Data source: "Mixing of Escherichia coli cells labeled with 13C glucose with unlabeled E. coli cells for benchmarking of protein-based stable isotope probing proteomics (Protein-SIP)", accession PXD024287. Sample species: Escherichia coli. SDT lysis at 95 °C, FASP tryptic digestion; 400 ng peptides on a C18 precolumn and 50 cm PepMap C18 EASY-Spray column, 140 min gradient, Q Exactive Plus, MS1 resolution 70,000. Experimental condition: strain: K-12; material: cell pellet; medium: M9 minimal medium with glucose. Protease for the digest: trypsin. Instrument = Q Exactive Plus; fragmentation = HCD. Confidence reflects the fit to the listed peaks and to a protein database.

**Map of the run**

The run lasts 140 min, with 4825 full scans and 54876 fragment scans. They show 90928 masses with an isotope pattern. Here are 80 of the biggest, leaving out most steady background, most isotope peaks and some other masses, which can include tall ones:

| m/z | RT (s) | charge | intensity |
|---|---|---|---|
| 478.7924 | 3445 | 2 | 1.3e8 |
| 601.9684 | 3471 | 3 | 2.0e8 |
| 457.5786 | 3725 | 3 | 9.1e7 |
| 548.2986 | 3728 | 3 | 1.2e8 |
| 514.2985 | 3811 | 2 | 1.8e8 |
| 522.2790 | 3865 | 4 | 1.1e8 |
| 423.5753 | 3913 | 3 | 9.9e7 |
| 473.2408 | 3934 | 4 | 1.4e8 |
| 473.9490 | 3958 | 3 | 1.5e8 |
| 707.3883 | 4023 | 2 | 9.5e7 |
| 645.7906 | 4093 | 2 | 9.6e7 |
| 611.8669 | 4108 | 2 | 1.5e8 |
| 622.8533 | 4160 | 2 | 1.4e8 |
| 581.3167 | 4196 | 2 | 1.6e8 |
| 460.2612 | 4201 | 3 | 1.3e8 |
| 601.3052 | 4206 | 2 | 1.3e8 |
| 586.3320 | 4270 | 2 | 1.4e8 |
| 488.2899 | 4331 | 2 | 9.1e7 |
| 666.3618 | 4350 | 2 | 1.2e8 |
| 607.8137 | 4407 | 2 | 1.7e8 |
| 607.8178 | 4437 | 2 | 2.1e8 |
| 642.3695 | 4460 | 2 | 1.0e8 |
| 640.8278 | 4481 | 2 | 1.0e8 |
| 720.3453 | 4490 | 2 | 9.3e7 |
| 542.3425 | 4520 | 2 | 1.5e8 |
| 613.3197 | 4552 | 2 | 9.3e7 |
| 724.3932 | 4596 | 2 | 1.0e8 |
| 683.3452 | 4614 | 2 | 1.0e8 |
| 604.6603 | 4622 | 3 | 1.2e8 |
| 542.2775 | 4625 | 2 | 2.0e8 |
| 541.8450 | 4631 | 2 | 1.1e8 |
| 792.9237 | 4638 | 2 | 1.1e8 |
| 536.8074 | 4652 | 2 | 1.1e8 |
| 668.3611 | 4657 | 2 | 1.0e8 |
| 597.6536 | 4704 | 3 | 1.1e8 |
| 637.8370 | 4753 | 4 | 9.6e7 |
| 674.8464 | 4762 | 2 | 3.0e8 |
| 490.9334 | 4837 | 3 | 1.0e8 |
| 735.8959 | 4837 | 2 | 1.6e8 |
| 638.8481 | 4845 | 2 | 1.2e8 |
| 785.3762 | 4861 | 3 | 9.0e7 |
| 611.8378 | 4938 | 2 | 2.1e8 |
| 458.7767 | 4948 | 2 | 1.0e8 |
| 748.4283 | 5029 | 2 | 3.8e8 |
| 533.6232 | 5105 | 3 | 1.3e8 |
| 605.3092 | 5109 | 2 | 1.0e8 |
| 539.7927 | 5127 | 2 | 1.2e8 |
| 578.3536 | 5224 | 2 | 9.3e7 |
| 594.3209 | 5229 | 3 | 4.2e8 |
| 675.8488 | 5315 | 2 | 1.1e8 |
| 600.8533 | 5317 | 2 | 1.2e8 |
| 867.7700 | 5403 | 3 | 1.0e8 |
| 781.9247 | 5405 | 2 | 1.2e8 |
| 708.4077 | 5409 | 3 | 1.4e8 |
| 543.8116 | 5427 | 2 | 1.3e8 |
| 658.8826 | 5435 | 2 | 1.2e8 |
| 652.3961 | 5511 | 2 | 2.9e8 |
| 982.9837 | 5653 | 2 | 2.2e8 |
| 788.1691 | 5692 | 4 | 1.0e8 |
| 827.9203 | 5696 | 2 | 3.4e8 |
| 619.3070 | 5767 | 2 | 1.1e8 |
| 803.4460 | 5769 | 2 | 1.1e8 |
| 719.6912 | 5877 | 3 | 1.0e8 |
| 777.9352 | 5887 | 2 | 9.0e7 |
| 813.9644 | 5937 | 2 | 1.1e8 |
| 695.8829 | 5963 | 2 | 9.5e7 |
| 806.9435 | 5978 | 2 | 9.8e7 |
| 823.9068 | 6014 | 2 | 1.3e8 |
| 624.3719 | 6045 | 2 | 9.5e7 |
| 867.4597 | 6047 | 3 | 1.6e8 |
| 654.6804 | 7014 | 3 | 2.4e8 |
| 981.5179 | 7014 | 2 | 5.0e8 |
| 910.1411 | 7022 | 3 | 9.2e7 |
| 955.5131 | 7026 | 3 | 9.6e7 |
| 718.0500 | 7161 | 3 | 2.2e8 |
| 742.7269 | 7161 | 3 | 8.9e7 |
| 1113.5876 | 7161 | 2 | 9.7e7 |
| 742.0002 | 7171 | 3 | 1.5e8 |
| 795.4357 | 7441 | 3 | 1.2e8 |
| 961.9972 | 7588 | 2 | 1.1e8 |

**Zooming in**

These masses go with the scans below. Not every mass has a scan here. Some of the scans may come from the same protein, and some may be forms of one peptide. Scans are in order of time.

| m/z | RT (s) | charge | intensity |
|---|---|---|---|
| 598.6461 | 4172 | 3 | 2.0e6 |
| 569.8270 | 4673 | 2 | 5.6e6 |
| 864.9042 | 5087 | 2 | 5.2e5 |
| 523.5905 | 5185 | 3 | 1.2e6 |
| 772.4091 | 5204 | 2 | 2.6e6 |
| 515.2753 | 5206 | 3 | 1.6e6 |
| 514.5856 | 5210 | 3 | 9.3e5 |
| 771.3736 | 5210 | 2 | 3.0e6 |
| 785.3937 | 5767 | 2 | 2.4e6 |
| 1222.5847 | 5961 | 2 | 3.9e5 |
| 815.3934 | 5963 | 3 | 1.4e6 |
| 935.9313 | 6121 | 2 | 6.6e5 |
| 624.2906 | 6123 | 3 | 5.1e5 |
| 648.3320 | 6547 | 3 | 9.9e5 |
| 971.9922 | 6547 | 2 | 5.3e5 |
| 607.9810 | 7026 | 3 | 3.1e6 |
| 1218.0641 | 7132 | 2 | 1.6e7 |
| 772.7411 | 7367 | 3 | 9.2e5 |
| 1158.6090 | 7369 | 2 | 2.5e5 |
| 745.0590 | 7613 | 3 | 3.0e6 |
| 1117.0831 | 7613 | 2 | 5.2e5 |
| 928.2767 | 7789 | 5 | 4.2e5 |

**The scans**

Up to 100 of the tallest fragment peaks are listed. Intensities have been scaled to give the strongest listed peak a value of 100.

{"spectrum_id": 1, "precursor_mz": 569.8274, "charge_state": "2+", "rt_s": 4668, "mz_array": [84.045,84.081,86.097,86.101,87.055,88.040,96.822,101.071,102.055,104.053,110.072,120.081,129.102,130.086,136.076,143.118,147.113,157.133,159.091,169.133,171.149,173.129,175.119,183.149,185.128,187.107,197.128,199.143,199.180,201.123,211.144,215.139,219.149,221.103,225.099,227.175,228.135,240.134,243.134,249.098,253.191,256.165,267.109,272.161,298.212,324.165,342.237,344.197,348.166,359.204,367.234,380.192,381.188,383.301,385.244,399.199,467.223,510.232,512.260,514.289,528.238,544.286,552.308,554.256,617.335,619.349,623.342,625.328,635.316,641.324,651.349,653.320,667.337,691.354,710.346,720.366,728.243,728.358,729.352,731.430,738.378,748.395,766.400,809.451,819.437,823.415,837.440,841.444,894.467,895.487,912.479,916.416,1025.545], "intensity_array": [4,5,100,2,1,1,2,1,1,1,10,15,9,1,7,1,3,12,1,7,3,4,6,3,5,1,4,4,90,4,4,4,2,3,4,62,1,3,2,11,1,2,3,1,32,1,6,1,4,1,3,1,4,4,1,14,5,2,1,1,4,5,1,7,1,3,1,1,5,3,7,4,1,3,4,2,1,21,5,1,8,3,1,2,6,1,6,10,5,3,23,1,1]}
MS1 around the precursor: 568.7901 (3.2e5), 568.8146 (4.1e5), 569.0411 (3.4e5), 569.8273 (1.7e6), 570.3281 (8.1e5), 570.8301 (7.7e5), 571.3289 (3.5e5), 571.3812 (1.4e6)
Putative IDs:
#1 LLAISLEHSVG (99%)
Assignments:
- 399.199: y4
- 528.238: y5
- 641.324: y6
- 728.358: y7
- 841.444: y8
- 912.479: y9
- 227.175: b2
- 298.212: b3
- 381.188: y4-H2O
- 510.232: y5-H2O
- 710.346: y7-H2O
- 894.467: y9-H2O
- 199.180: a2
- 157.133: int. LA-CO
- 173.129: int. IS-CO
- 185.128: int. LA
- 187.107: int. SV
- 201.123: int. IS
- 215.139: int. LE-CO
- 225.099: int. HS
- 243.134: int. LE
- 249.098: int. EH-H2O
- 267.109: int. EH
- 272.161: int. AIS
- 324.165: int. HSV
- 380.192: int. LEH
- 385.244: int. LAIS
- 467.223: int. SLEH
- 84.045: immonium E-H2O
- 86.097: immonium L/I
- 102.055: immonium E
- 110.072: immonium H

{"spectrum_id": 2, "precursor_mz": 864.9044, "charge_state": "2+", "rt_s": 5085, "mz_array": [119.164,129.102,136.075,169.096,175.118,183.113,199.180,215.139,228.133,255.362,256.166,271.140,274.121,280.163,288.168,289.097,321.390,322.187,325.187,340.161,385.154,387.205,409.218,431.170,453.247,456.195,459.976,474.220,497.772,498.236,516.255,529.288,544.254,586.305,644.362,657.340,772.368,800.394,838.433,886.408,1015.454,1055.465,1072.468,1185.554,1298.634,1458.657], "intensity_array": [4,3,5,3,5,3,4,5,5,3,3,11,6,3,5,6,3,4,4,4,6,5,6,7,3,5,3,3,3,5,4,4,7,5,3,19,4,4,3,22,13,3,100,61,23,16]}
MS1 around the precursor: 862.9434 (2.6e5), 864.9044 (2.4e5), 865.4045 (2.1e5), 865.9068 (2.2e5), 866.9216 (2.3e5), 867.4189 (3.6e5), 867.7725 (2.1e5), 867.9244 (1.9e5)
Putative IDs:
#1 AAQC[Carbamidomethyl]LLGENDFTSFR (99%)
Assignments:
- 175.118: y1
- 322.187: y2
- 409.218: y3
- 772.368: y6
- 886.408: y7
- 1015.454: y8
- 1185.554: y10
- 1298.634: y11
- 1458.657: y12
- 271.140: b3
- 431.170: b4
- 544.254: b5
- 657.340: b6
- 1072.468: b10
- 274.121: int. C[Carbamidomethyl]L
- 289.097: int. QC[Carbamidomethyl]
- 387.205: int. C[Carbamidomethyl]LL

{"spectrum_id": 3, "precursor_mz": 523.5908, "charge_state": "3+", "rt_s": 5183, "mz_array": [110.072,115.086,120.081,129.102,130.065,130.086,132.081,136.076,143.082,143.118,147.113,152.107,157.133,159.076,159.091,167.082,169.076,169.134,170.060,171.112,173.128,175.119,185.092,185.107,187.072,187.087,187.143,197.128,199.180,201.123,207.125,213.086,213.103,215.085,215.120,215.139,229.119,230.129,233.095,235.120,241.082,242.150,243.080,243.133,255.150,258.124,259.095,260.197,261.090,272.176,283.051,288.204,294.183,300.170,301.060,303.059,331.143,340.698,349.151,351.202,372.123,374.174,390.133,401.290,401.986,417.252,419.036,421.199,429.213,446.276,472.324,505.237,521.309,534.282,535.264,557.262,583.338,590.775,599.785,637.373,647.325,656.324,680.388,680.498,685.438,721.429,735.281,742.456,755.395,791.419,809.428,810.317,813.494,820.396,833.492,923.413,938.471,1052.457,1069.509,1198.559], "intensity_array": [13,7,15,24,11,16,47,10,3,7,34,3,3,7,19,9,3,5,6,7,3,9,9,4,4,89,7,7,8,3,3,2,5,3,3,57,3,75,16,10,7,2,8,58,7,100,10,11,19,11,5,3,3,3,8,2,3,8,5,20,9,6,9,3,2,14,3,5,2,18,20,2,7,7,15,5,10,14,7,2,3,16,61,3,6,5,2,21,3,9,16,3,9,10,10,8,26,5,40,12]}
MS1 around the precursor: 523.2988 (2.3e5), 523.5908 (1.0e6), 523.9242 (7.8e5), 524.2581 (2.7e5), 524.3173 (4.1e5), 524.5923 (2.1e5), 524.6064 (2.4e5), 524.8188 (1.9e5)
Putative IDs:
#1 AWLEMEEPHWLK (99%)
Assignments:
- 147.113: y1
- 260.197: y2
- 446.276: y3
- 583.338: y4
- 680.388: y5
- 340.698: y5 2+
- 809.428: y6
- 938.471: y7
- 1069.509: y8
- 535.264: y8 2+
- 1198.559: y9
- 599.785: y9 2+
- 656.324: y10 2+
- 258.124: b2
- 129.102: y1-H2O
- 130.086: y1-NH3
- 791.419: y6-H2O
- 590.775: y9-H2O 2+
- 647.325: y10-H2O 2+
- 230.129: a2
- 207.125: int. PH-CO
- 215.139: int. LE-CO
- 233.095: int. EM-CO
- 235.120: int. PH
- 241.082: int. EE-H2O
- 243.080: int. EM-H2O
- 243.133: int. LE
- 259.095: int. EE
- 261.090: int. EM
- 272.176: int. WL-CO
- 300.170: int. WL
- 372.123: int. EME-H2O
- 374.174: int. LEM
- 390.133: int. EME
- 421.199: int. PHW
- 429.213: int. WLE
- 534.282: int. PHWL
- 110.072: immonium H
- 159.091: immonium W

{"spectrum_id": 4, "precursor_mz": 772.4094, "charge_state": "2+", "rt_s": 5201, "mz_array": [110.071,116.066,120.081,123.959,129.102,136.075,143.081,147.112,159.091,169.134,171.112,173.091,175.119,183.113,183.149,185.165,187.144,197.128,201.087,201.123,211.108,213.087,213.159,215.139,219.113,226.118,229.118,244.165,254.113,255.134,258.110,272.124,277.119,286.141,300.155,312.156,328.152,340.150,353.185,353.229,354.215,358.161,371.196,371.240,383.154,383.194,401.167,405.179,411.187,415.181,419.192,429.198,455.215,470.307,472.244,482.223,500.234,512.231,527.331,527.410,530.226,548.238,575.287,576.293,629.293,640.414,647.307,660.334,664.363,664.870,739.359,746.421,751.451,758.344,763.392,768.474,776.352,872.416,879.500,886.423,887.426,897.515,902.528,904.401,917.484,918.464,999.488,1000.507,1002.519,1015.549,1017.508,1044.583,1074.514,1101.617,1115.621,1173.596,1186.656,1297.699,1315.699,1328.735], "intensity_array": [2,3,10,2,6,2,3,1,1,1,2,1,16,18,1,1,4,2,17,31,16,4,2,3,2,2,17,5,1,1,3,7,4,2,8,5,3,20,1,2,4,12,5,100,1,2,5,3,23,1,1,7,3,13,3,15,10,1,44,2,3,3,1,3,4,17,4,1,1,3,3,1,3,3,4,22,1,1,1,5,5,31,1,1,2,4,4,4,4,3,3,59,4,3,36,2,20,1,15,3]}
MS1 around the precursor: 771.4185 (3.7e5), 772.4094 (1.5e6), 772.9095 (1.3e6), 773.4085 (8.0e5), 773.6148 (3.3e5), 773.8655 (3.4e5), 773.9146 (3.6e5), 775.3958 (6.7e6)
Putative IDs:
#1 EVEAAFEQLGVPVR (99%)
Assignments:
- 175.119: y1
- 371.240: y3
- 470.307: y4
- 527.331: y5
- 640.414: y6
- 768.474: y7
- 897.515: y8
- 1044.583: y9
- 1115.621: y10
- 1186.656: y11
- 1315.699: y12
- 229.118: b2
- 358.161: b3
- 429.198: b4
- 500.234: b5
- 647.307: b6
- 776.352: b7
- 904.401: b8
- 1074.514: b10
- 353.229: y3-H2O
- 354.215: y3-NH3
- 751.451: y7-NH3
- 879.500: y8-H2O
- 1297.699: y12-H2O
- 211.108: b2-H2O
- 340.150: b3-H2O
- 411.187: b4-H2O
- 482.223: b5-H2O
- 629.293: b6-H2O
- 201.123: a2
- 472.244: a5
- 143.081: int. AA
- 169.134: int. VP-CO
- 173.091: int. EA-CO
- 197.128: int. VP
- 201.087: int. EA
- 219.113: int. AF
- 254.113: int. EAA-H2O
- 258.110: int. EQ
- 272.124: int. EAA
- 277.119: int. FE
- 405.179: int. FEQ
- 419.192: int. EAAF
- 120.081: immonium F
Probably mixed in: IGEDQLFYC[Carbamidomethyl]LQR, charge 2, m/z 771.37; its peaks: b2 171.112, b3 300.155, b4 415.181, y4 576.293, y5 739.359, y6 886.423

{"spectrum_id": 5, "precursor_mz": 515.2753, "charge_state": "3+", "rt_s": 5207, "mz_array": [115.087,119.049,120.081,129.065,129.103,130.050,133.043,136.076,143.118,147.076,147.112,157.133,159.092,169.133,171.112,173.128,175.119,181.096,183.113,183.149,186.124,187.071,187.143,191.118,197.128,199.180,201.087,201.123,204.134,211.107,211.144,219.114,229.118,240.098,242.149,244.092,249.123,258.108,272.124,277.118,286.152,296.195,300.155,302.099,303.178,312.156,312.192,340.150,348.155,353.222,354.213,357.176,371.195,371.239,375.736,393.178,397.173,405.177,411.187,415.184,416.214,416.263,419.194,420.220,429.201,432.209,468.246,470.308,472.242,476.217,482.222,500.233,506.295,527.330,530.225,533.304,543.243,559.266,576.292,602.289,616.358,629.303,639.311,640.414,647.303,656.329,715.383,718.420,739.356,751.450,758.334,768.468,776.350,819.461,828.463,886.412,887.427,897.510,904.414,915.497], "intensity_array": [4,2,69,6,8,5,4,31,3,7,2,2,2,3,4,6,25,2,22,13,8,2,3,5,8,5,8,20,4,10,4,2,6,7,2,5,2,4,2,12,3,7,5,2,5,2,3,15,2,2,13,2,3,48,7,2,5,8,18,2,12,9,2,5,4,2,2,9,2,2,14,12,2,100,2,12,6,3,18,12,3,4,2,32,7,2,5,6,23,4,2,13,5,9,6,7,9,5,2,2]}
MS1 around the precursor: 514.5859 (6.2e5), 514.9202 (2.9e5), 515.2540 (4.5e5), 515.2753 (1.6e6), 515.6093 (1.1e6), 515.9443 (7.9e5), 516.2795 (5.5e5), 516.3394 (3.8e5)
The same neutral mass as scan 4, at another charge and at about the same time. The peaks in common include scan 4's b8, y1, y3, y4, y5, y6, y7 and y8.
Putative IDs:
#1 EVEAAFEQLGVPVR (99%)
Assignments:
- 175.119: y1
- 371.239: y3
- 186.124: y3 2+
- 470.308: y4
- 527.330: y5
- 640.414: y6
- 768.468: y7
- 897.510: y8
- 229.118: b2
- 429.201: b4
- 500.233: b5
- 647.303: b6
- 776.350: b7
- 904.414: b8
- 354.213: y3-NH3
- 312.192: y6-NH3 2+
- 751.450: y7-NH3
- 211.107: b2-H2O
- 340.150: b3-H2O
- 411.187: b4-H2O
- 482.222: b5-H2O
- 758.334: b7-H2O
- 201.123: a2
- 472.242: a5
- 169.133: int. VP-CO
- 191.118: int. AF-CO
- 197.128: int. VP
- 201.087: int. EA
- 219.114: int. AF
- 240.098: int. EQ-H2O
- 242.149: int. QL
- 249.123: int. FE-CO
- 258.108: int. EQ
- 272.124: int. EAA
- 277.118: int. FE
- 296.195: int. VPV
- 348.155: int. AFE
- 371.195: int. EQL
- 405.177: int. FEQ
- 419.194: int. EAAF
- 476.217: int. AFEQ
- 120.081: immonium F
Probably mixed in: IGEDQLFYC[Carbamidomethyl]LQR, charge 3, m/z 514.59; its peaks: b2 171.112, b3 300.155, y2 303.178, b4 415.184, y3 416.263, b5 543.243, y4 576.292, b6 656.329, y5 739.356

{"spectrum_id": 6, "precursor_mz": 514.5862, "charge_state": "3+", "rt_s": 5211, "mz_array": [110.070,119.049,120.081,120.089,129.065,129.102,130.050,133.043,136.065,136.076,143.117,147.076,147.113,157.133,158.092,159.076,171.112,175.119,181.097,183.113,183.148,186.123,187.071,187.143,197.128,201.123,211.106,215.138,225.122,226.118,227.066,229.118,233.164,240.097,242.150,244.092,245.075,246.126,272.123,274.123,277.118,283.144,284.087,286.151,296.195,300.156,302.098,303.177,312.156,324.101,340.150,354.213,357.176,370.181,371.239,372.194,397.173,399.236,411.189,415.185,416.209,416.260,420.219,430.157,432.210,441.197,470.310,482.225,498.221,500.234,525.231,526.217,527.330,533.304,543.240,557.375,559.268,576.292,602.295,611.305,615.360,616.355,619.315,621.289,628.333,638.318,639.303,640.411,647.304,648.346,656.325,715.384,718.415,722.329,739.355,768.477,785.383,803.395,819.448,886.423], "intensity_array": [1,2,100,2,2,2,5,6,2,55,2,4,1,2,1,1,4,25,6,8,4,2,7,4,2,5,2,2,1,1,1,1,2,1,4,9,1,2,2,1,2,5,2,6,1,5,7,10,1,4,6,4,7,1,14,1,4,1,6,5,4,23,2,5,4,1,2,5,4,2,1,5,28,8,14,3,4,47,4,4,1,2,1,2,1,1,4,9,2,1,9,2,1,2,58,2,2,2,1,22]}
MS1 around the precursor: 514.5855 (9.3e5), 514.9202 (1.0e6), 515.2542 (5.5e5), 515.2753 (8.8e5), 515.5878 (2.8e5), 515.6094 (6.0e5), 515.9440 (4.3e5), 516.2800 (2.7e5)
Putative IDs:
#1 IGEDQLFYC[Carbamidomethyl]LQR (99%)
Assignments:
- 175.119: y1
- 303.177: y2
- 416.260: y3
- 576.292: y4
- 739.355: y5
- 370.181: y5 2+
- 886.423: y6
- 171.112: b2
- 300.156: b3
- 415.185: b4
- 543.240: b5
- 656.325: b6
- 803.395: b7
- 158.092: y1-NH3
- 286.151: y2-NH3
- 399.236: y3-NH3
- 559.268: y4-NH3
- 722.329: y5-NH3
- 397.173: b4-H2O
- 525.231: b5-H2O
- 526.217: b5-NH3
- 638.318: b6-H2O
- 639.303: b6-NH3
- 785.383: b7-H2O
- 143.117: a2
- 628.333: a6
- 159.076: int. GE-CO
- 187.071: int. GE
- 227.066: int. ED-H2O
- 242.150: int. QL
- 244.092: int. DQ
- 245.075: int. ED
- 246.126: int. C[Carbamidomethyl]L-CO
- 274.123: int. C[Carbamidomethyl]L
- 284.087: int. GED-H2O
- 302.098: int. GED
- 324.101: int. YC[Carbamidomethyl]
- 357.176: int. DQL
- 430.157: int. GEDQ
- 120.081: immonium F
- 133.043: immonium C(cam)
- 136.076: immonium Y
Probably mixed in: EVEAAFEQLGVPVR, charge 3, m/z 515.28; its peaks: b2 229.118, y3 371.239, y4 470.310, b5 500.234, y5 527.330, y6 640.411, b6 647.304, y7 768.477

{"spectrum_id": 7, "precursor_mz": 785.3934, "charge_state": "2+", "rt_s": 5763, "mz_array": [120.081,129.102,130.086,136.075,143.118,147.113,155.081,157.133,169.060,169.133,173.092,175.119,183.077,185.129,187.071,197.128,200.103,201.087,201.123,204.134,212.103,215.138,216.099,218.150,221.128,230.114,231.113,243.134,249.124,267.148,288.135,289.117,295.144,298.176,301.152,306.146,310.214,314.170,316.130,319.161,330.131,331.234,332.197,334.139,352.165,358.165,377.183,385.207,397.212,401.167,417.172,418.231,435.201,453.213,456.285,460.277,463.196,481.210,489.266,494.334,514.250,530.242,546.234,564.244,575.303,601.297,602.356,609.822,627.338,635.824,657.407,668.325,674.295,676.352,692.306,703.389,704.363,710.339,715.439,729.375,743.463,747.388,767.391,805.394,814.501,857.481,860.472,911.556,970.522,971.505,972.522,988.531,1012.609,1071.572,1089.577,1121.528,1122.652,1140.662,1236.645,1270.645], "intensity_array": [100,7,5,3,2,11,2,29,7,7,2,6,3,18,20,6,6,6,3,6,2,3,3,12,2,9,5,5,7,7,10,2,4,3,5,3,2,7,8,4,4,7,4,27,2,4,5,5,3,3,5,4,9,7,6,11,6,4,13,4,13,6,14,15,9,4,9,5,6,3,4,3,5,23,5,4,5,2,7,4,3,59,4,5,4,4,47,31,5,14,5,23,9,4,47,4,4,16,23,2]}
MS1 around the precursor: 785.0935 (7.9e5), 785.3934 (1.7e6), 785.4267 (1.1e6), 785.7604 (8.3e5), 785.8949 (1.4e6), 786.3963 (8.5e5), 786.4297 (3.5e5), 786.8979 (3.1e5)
Putative IDs:
#1 EGFFTQLATDELAK (99%)
Assignments:
- 147.113: y1
- 218.150: y2
- 331.234: y3
- 460.277: y4
- 575.303: y5
- 676.352: y6
- 747.388: y7
- 860.472: y8
- 988.531: y9
- 1089.577: y10
- 1236.645: y11
- 187.071: b2
- 334.139: b3
- 481.210: b4
- 129.102: y1-H2O
- 130.086: y1-NH3
- 201.123: y2-NH3
- 729.375: y7-H2O
- 970.522: y9-H2O
- 971.505: y9-NH3
- 1071.572: y10-H2O
- 609.822: y11-H2O 2+
- 169.060: b2-H2O
- 316.130: b3-H2O
- 463.196: b4-H2O
- 564.244: b5-H2O
- 692.306: b6-H2O
- 805.394: b7-H2O
- 306.146: a3
- 453.213: a4
- 155.081: int. AT-H2O
- 173.092: int. AT
- 212.103: int. TQ-H2O
- 215.138: int. EL-CO
- 221.128: int. FT-CO
- 230.114: int. TQ
- 231.113: int. FT-H2O
- 243.134: int. EL
- 249.124: int. FT
- 267.148: int. FF-CO
- 295.144: int. FF
- 352.165: int. GFF
- 377.183: int. FTQ
- 120.081: immonium F
Probably mixed in: AIEAEITAQASQGATPVLLAVDGK, charge 3, m/z 785.09; its peaks: b2 185.129, y2 204.134, b3 314.170, y3 319.161, b4 385.207, y4 418.231, y5 489.266, b5 514.250, b6 627.338, y7 715.439, y8 814.501, y9 911.556, y10 1012.609, y12 1140.662

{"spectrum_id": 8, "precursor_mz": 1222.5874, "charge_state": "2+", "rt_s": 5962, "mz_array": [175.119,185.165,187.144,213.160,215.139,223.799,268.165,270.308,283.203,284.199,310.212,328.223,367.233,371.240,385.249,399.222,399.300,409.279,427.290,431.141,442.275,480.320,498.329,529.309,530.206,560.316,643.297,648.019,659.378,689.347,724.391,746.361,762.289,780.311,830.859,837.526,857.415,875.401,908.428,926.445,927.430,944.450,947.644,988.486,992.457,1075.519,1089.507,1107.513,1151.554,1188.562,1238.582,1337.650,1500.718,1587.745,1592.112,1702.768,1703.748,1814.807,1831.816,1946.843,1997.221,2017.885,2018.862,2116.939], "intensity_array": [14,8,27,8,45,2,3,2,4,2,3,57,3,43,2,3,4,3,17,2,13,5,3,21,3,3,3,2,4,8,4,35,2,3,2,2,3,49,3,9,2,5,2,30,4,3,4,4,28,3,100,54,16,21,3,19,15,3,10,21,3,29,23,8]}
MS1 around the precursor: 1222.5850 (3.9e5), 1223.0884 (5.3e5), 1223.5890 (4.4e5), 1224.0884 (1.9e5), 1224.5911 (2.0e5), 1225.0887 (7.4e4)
Putative IDs:
#1 TILVADEDSYVSYIEGC[Carbamidomethyl]SAPVR (99%)
Assignments:
- 175.119: y1
- 371.240: y3
- 442.275: y4
- 529.309: y5
- 689.347: y6
- 746.361: y7
- 875.401: y8
- 988.486: y9
- 1151.554: y10
- 1238.582: y11
- 1337.650: y12
- 1500.718: y13
- 1587.745: y14
- 1702.768: y15
- 1831.816: y16
- 1946.843: y17
- 2017.885: y18
- 2116.939: y19
- 215.139: b2
- 328.223: b3
- 427.290: b4
- 498.329: b5
- 857.415: b8
- 944.450: b9
- 1107.513: b10
- 1814.807: y16-NH3
- 310.212: b3-H2O
- 409.279: b4-H2O
- 480.320: b5-H2O
- 724.391: b7-H2O
- 926.445: b9-H2O
- 1089.507: b10-H2O
- 1188.562: b11-H2O
- 187.144: a2
- 185.165: int. LV-CO
- 213.160: int. LV
- 268.165: int. APV
- 284.199: int. LVA
- 399.222: int. LVAD
- 431.141: int. ADED

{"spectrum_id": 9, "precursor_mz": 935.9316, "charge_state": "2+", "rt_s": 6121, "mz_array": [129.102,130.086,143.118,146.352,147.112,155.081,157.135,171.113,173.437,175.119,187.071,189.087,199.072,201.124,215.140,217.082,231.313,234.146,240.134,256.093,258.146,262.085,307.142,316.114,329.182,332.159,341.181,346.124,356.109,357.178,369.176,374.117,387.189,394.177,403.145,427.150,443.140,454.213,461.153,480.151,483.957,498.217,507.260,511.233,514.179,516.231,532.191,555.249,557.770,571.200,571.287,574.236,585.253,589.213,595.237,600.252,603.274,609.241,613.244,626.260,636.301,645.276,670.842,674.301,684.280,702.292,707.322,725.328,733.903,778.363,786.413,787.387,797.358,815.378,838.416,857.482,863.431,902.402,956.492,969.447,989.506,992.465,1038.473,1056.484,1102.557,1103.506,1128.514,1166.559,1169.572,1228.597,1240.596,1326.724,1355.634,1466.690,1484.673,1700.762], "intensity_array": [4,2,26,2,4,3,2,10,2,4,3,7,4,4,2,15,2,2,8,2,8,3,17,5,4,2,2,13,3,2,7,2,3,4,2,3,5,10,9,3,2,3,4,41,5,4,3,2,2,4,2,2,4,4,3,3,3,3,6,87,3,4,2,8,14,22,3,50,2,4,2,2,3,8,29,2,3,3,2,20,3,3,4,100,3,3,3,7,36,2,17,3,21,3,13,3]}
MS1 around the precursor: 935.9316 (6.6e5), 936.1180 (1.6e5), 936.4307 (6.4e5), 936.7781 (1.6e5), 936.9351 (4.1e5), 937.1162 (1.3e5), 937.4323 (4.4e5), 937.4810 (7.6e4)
Putative IDs:
#1 GISEEDAISMIVN[Deamidated]GFC[Carbamidomethyl]K (99%)
Assignments:
- 147.112: y1
- 307.142: y2
- 454.213: y3
- 511.233: y4
- 626.260: y5
- 725.328: y6
- 838.416: y7
- 969.447: y8
- 1056.484: y9
- 1169.572: y10
- 1240.596: y11
- 1355.634: y12
- 1484.673: y13
- 1700.762: y15
- 171.113: b2
- 258.146: b3
- 387.189: b4
- 516.231: b5
- 702.292: b7
- 815.378: b8
- 902.402: b9
- 129.102: y1-H2O
- 130.086: y1-NH3
- 609.241: y5-NH3
- 1038.473: y9-H2O
- 1466.690: y13-H2O
- 240.134: b3-H2O
- 369.176: b4-H2O
- 498.217: b5-H2O
- 613.244: b6-H2O
- 684.280: b7-H2O
- 797.358: b8-H2O
- 1128.514: b11-H2O
- 143.118: a2
- 674.301: a7
- 787.387: a8
- 187.071: int. DA
- 189.087: int. SE-CO
- 199.072: int. SE-H2O
- 201.124: int. IS
- 217.082: int. SE
- 316.114: int. EDA
- 346.124: int. SEE
- 356.109: int. EED-H2O
- 374.117: int. EED
- 461.153: int. SEED
- 480.151: int. N[Deamidated]GFC[Carbamidomethyl]

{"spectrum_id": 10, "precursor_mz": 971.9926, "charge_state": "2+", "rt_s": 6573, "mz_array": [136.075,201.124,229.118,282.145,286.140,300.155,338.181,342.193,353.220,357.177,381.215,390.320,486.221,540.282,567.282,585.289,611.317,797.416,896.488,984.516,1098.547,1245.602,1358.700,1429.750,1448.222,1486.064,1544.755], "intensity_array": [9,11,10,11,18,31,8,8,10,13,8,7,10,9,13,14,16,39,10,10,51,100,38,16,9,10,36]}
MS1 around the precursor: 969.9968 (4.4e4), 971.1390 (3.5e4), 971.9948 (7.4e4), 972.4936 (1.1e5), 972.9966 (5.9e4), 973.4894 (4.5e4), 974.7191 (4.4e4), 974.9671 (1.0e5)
Putative IDs:
#1 EVAVDAIFDSVSVATTYR (99%)
Assignments:
- 338.181: y2
- 540.282: y4
- 611.317: y5
- 797.416: y7
- 896.488: y8
- 1098.547: y10
- 1245.602: y11
- 1358.700: y12
- 1429.750: y13
- 1544.755: y14
- 229.118: b2
- 300.155: b3
- 585.289: b6
- 282.145: b3-H2O
- 381.215: b4-H2O
- 567.282: b6-H2O
- 201.124: a2
- 286.140: int. AVD
- 357.177: int. AVDA
- 136.075: immonium Y

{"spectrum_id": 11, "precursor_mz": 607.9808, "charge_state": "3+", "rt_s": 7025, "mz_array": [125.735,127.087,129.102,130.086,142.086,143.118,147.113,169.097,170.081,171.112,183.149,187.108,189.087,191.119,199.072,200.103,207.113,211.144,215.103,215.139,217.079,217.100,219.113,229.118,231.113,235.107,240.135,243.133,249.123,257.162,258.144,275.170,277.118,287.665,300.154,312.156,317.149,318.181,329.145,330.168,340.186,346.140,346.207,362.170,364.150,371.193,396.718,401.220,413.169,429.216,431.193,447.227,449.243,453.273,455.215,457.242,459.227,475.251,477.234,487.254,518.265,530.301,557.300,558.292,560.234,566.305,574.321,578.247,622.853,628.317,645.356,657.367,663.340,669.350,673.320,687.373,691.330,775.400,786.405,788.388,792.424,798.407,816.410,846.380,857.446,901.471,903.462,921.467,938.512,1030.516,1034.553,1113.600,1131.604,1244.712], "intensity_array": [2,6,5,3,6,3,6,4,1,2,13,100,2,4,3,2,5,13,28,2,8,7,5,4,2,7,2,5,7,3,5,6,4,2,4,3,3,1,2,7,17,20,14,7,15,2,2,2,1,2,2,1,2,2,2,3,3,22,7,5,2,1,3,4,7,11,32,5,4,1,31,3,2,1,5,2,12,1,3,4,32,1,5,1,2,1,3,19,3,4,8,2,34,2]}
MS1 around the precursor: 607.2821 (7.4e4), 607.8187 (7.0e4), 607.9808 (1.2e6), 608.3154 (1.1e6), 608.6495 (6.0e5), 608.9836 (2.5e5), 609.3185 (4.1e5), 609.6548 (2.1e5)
Putative IDs:
#1 DVFSELPLEFAVEAQK (99%)
Assignments:
- 147.113: y1
- 275.170: y2
- 346.207: y3
- 475.251: y4
- 574.321: y5
- 287.665: y5 2+
- 645.356: y6
- 792.424: y7
- 396.718: y7 2+
- 921.467: y8
- 1034.553: y9
- 1131.604: y10
- 566.305: y10 2+
- 622.853: y11 2+
- 687.373: y12 2+
- 215.103: b2
- 362.170: b3
- 578.247: b5
- 691.330: b6
- 788.388: b7
- 901.471: b8
- 1030.516: b9
- 129.102: y1-H2O
- 130.086: y1-NH3
- 257.162: y2-H2O
- 258.144: y2-NH3
- 457.242: y4-H2O
- 557.300: y5-NH3
- 775.400: y7-NH3
- 903.462: y8-H2O
- 1113.600: y10-H2O
- 431.193: b4-H2O
- 560.234: b5-H2O
- 673.320: b6-H2O
- 187.108: a2
- 663.340: a6
- 143.118: int. AV-CO
- 171.112: int. AV
- 183.149: int. LP-CO
- 191.119: int. FA-CO
- 200.103: int. AQ
- 207.113: int. FS-CO
- 211.144: int. LP
- 215.139: int. EL-CO
- 219.113: int. FA
- 229.118: int. VE
- 235.107: int. FS
- 243.133: int. EL
- 249.123: int. EF-CO
- 277.118: int. EF
- 300.154: int. AVE
- 312.156: int. SEL-H2O
- 318.181: int. FAV
- 329.145: int. EAQ
- 330.168: int. SEL
- 340.186: int. ELP
- 346.140: int. FSE-H2O
- 364.150: int. FSE
- 371.193: int. AVEA
- 447.227: int. EFAV
- 453.273: int. ELPL
- 477.234: int. FSEL
- 487.254: int. PLEF
- 558.292: int. PLEFA

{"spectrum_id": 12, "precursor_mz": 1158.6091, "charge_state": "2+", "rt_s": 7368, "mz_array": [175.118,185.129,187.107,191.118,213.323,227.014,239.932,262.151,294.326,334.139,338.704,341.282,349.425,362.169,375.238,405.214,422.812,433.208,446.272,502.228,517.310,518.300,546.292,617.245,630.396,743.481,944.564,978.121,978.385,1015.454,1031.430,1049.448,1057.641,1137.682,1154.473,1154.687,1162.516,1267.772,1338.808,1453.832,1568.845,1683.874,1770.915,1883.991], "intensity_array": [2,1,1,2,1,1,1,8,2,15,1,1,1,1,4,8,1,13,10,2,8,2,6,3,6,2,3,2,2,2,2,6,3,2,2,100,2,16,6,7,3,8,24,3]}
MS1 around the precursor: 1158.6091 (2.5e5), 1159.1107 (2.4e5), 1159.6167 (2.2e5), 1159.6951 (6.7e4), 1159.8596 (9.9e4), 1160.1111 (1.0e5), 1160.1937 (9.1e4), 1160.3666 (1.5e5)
Putative IDs:
#1 AFDVLSDDDALPLNSLLAAISR (99%)
Assignments:
- 175.118: y1
- 262.151: y2
- 375.238: y3
- 446.272: y4
- 517.310: y5
- 630.396: y6
- 743.481: y7
- 944.564: y9
- 1057.641: y10
- 1154.687: y11
- 1267.772: y12
- 1338.808: y13
- 1453.832: y14
- 1568.845: y15
- 1683.874: y16
- 1770.915: y17
- 1883.991: y18
- 334.139: b3
- 433.208: b4
- 546.292: b5
- 1049.448: b10
- 1162.516: b11
- 1137.682: y11-NH3
- 1031.430: b10-H2O
- 191.118: a2
- 405.214: a4
- 518.300: a5
- 185.129: int. AL
- 362.169: int. FDV

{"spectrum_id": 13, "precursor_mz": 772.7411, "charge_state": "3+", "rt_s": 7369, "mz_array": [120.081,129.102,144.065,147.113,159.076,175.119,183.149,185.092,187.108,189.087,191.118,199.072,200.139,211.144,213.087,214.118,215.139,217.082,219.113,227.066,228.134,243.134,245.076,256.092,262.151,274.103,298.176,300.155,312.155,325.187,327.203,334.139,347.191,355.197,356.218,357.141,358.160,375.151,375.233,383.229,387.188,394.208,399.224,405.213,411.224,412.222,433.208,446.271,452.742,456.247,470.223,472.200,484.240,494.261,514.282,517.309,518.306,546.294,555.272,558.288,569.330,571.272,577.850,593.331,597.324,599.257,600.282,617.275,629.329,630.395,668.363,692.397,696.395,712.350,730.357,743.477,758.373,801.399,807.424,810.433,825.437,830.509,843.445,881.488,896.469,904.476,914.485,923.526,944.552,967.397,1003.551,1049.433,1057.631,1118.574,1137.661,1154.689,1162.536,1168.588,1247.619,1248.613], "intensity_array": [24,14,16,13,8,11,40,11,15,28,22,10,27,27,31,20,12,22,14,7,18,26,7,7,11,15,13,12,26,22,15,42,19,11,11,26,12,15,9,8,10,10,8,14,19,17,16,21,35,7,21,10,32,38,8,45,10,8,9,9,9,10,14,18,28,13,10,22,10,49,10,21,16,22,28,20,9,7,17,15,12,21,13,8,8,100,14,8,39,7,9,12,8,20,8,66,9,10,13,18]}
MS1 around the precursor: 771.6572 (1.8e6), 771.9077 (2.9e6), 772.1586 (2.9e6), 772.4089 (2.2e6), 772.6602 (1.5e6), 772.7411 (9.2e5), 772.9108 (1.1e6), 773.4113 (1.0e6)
Same neutral mass as scan 12, in a different charge state and at about the same time. Recurring here: scan 12's y3, y4, y5, y6, y7, y9, y10 and y11.
Putative IDs:
#1 AFDVLSDDDALPLNSLLAAISR (99%)
Assignments:
- 175.119: y1
- 262.151: y2
- 375.233: y3
- 446.271: y4
- 517.309: y5
- 630.395: y6
- 743.477: y7
- 830.509: y8
- 944.552: y9
- 1057.631: y10
- 1154.689: y11
- 577.850: y11 2+
- 219.113: b2
- 334.139: b3
- 433.208: b4
- 546.294: b5
- 1049.433: b10
- 1162.536: b11
- 1137.661: y11-NH3
- 569.330: y11-NH3 2+
- 191.118: a2
- 405.213: a4
- 300.155: int. DAL
- 325.187: int. PLN
- 412.222: int. PLNS
- 120.081: immonium F

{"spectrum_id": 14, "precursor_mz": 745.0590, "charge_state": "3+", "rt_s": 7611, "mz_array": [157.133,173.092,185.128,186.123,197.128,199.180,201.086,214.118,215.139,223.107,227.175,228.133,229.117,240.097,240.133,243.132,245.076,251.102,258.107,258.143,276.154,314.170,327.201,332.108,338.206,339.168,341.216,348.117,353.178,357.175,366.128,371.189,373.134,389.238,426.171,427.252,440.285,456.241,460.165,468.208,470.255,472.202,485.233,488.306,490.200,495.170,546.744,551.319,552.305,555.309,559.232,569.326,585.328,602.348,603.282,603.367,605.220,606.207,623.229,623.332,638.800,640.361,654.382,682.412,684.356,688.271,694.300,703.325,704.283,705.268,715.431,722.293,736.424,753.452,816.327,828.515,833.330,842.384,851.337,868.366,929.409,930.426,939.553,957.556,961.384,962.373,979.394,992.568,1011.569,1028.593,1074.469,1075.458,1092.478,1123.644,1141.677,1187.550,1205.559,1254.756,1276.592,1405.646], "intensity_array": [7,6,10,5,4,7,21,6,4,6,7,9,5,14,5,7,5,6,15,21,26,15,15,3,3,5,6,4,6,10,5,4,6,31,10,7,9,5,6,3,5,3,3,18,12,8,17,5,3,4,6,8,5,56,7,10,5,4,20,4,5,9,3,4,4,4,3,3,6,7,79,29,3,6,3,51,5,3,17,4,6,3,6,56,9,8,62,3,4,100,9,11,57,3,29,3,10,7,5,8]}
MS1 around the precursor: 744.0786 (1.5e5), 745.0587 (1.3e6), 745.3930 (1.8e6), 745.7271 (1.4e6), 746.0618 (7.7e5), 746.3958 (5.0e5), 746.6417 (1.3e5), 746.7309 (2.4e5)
Putative IDs:
#1 YSDEQVEQLLAELLNVLEK (99%)
Assignments:
- 276.154: y2
- 389.238: y3
- 488.306: y4
- 602.348: y5
- 715.431: y6
- 828.515: y7
- 957.556: y8
- 1028.593: y9
- 1141.677: y10
- 1254.756: y11
- 251.102: b2
- 366.128: b3
- 495.170: b4
- 623.229: b5
- 722.293: b6
- 851.337: b7
- 979.394: b8
- 1092.478: b9
- 1205.559: b10
- 1276.592: b11
- 1405.646: b12
- 258.143: y2-H2O
- 939.553: y8-H2O
- 1011.569: y9-NH3
- 348.117: b3-H2O
- 605.220: b5-H2O
- 606.207: b5-NH3
- 704.283: b6-H2O
- 705.268: b6-NH3
- 833.330: b7-H2O
- 961.384: b8-H2O
- 962.373: b8-NH3
- 1074.469: b9-H2O
- 1075.458: b9-NH3
- 1187.550: b10-H2O
- 223.107: a2
- 694.300: a6
- 157.133: int. LA-CO
- 173.092: int. AE-CO
- 185.128: int. LA
- 186.123: int. NV-CO
- 199.180: int. LL-CO
- 201.086: int. AE
- 214.118: int. NV
- 215.139: int. EL-CO
- 227.175: int. LL
- 228.133: int. QV
- 229.117: int. VE
- 240.097: int. EQ-H2O
- 243.132: int. EL
- 245.076: int. DE
- 258.107: int. EQ
- 314.170: int. LAE
- 327.201: int. LNV
- 332.108: int. SDE
- 341.216: int. LLN
- 353.178: int. EQL-H2O
- 357.175: int. EQV
- 371.189: int. EQL
- 373.134: int. DEQ
- 427.252: int. LLAE
- 440.285: int. LLNV
- 456.241: int. NVLE
- 460.165: int. SDEQ
- 470.255: int. VEQL
- 472.202: int. DEQV
- 485.233: int. QVEQ

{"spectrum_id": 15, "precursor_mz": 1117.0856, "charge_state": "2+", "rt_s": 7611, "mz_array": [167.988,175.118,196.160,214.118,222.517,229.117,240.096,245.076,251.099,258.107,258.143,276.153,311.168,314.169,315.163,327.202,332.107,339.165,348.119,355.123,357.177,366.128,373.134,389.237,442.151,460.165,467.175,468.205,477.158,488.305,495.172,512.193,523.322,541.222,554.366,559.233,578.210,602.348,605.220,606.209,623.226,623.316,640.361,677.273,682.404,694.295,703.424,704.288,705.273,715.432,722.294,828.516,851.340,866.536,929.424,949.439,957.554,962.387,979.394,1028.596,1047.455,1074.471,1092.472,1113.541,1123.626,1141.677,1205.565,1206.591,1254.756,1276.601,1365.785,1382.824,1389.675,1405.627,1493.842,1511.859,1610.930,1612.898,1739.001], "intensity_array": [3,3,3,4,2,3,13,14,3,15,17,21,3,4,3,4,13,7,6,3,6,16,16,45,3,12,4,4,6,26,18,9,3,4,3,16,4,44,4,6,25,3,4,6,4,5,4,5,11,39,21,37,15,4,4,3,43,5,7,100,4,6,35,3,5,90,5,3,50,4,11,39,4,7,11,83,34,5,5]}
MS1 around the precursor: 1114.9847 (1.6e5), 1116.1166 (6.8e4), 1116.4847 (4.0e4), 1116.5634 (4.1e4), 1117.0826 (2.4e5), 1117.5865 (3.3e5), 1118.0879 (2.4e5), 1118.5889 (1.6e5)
The same neutral mass as scan 14, at another charge and at about the same time. Shared peaks include scan 14's y4, y5, y6, y7, y8, y9, y10 and y11.
Putative IDs:
#1 YSDEQVEQLLAELLNVLEK (99%)
Assignments:
- 276.153: y2
- 389.237: y3
- 488.305: y4
- 602.348: y5
- 715.432: y6
- 828.516: y7
- 957.554: y8
- 1028.596: y9
- 1141.677: y10
- 1254.756: y11
- 1382.824: y12
- 1511.859: y13
- 1610.930: y14
- 1739.001: y15
- 251.099: b2
- 366.128: b3
- 495.172: b4
- 623.226: b5
- 722.294: b6
- 851.340: b7
- 979.394: b8
- 1092.472: b9
- 1205.565: b10
- 1276.601: b11
- 1405.627: b12
- 258.143: y2-H2O
- 1365.785: y12-NH3
- 1493.842: y13-H2O
- 348.119: b3-H2O
- 477.158: b4-H2O
- 605.220: b5-H2O
- 606.209: b5-NH3
- 704.288: b6-H2O
- 705.273: b6-NH3
- 1074.471: b9-H2O
- 467.175: a4
- 214.118: int. NV
- 229.117: int. VE
- 240.096: int. EQ-H2O
- 245.076: int. DE
- 258.107: int. EQ
- 314.169: int. LAE
- 327.202: int. LNV
- 332.107: int. SDE
- 339.165: int. EQV-H2O
- 355.123: int. DEQ-H2O
- 357.177: int. EQV
- 373.134: int. DEQ
- 460.165: int. SDEQ

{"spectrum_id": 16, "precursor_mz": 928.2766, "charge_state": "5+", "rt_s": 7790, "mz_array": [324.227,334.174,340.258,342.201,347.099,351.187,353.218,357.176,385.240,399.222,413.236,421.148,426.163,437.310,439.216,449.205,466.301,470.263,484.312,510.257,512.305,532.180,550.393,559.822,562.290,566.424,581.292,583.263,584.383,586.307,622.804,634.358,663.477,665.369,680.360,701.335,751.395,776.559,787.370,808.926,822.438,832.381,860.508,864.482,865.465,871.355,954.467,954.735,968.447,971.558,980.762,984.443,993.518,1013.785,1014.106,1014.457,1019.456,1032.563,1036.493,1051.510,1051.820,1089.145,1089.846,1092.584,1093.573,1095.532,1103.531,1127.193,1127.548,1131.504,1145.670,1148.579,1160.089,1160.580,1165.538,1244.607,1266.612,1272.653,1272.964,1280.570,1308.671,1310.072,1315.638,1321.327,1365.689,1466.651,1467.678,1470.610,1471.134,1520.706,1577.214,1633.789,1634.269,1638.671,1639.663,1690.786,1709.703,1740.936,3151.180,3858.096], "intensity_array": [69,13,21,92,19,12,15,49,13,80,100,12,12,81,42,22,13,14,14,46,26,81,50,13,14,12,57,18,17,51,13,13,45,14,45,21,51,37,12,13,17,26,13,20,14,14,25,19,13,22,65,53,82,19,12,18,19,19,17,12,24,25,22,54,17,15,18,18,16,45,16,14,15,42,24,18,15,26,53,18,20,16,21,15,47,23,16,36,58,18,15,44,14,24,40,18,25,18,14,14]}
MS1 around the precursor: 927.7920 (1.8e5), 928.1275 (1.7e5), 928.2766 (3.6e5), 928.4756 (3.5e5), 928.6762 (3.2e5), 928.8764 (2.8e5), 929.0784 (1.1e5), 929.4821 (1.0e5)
Putative IDs: unassigned
Part of the spectrum fits: DC[Carbamidomethyl]AGQPELIFIATGSEVELAVAAYEK, charge 3, m/z 927.79; its peaks: b3 347.099, y3 439.216, y4 510.257, b5 532.180, y5 581.292, y6 680.360, y7 751.395, y8 864.482, b9 984.443, y12 1308.671, b12 1315.638, y13 1365.689

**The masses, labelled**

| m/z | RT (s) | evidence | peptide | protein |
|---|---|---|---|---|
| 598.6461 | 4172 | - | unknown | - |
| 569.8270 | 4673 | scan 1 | LLAISLEHSVG | sufB |
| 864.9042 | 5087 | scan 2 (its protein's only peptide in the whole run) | AAQC[Carbamidomethyl]LLGENDFTSFR | truA (rests on one peptide) |
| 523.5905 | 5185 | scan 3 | AWLEMEEPHWLK | sufB |
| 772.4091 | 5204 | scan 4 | EVEAAFEQLGVPVR | sufB |
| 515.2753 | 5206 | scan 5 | EVEAAFEQLGVPVR | sufB |
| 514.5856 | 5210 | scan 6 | IGEDQLFYC[Carbamidomethyl]LQR | sufB |
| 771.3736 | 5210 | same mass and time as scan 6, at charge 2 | IGEDQLFYC[Carbamidomethyl]LQR | sufB |
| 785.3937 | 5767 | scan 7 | EGFFTQLATDELAK | sufB |
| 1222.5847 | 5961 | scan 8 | TILVADEDSYVSYIEGC[Carbamidomethyl]SAPVR | sufB |
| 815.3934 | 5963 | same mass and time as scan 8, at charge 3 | TILVADEDSYVSYIEGC[Carbamidomethyl]SAPVR | sufB |
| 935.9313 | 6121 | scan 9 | GISEEDAISMIVN[Deamidated]GFC[Carbamidomethyl]K | sufB |
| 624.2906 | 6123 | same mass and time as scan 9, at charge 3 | GISEEDAISMIVN[Deamidated]GFC[Carbamidomethyl]K | sufB |
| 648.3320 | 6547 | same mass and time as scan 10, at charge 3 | EVAVDAIFDSVSVATTYR | sufB |
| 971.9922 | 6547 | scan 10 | EVAVDAIFDSVSVATTYR | sufB |
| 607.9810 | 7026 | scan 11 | DVFSELPLEFAVEAQK | sufB |
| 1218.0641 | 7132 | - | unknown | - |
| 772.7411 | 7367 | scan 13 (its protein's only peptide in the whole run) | AFDVLSDDDALPLNSLLAAISR | modE (rests on one peptide) |
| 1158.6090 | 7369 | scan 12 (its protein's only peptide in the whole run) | AFDVLSDDDALPLNSLLAAISR | modE (rests on one peptide) |
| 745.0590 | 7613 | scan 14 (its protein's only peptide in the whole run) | YSDEQVEQLLAELLNVLEK | yejL (rests on one peptide) |
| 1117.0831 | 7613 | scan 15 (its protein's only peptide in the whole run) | YSDEQVEQLLAELLNVLEK | yejL (rests on one peptide) |
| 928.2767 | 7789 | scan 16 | unknown | - |

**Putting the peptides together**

- Scans 1, 3, 4, 5, 6, 7, 8, 9, 10 and 11: 9 peptides of Iron-sulfur cluster assembly protein SufB (sufB, P77522). These scans cover residues 23-36, 66-77, 122-135, 139-156, 238-259 and 440-495 of its 495 residues.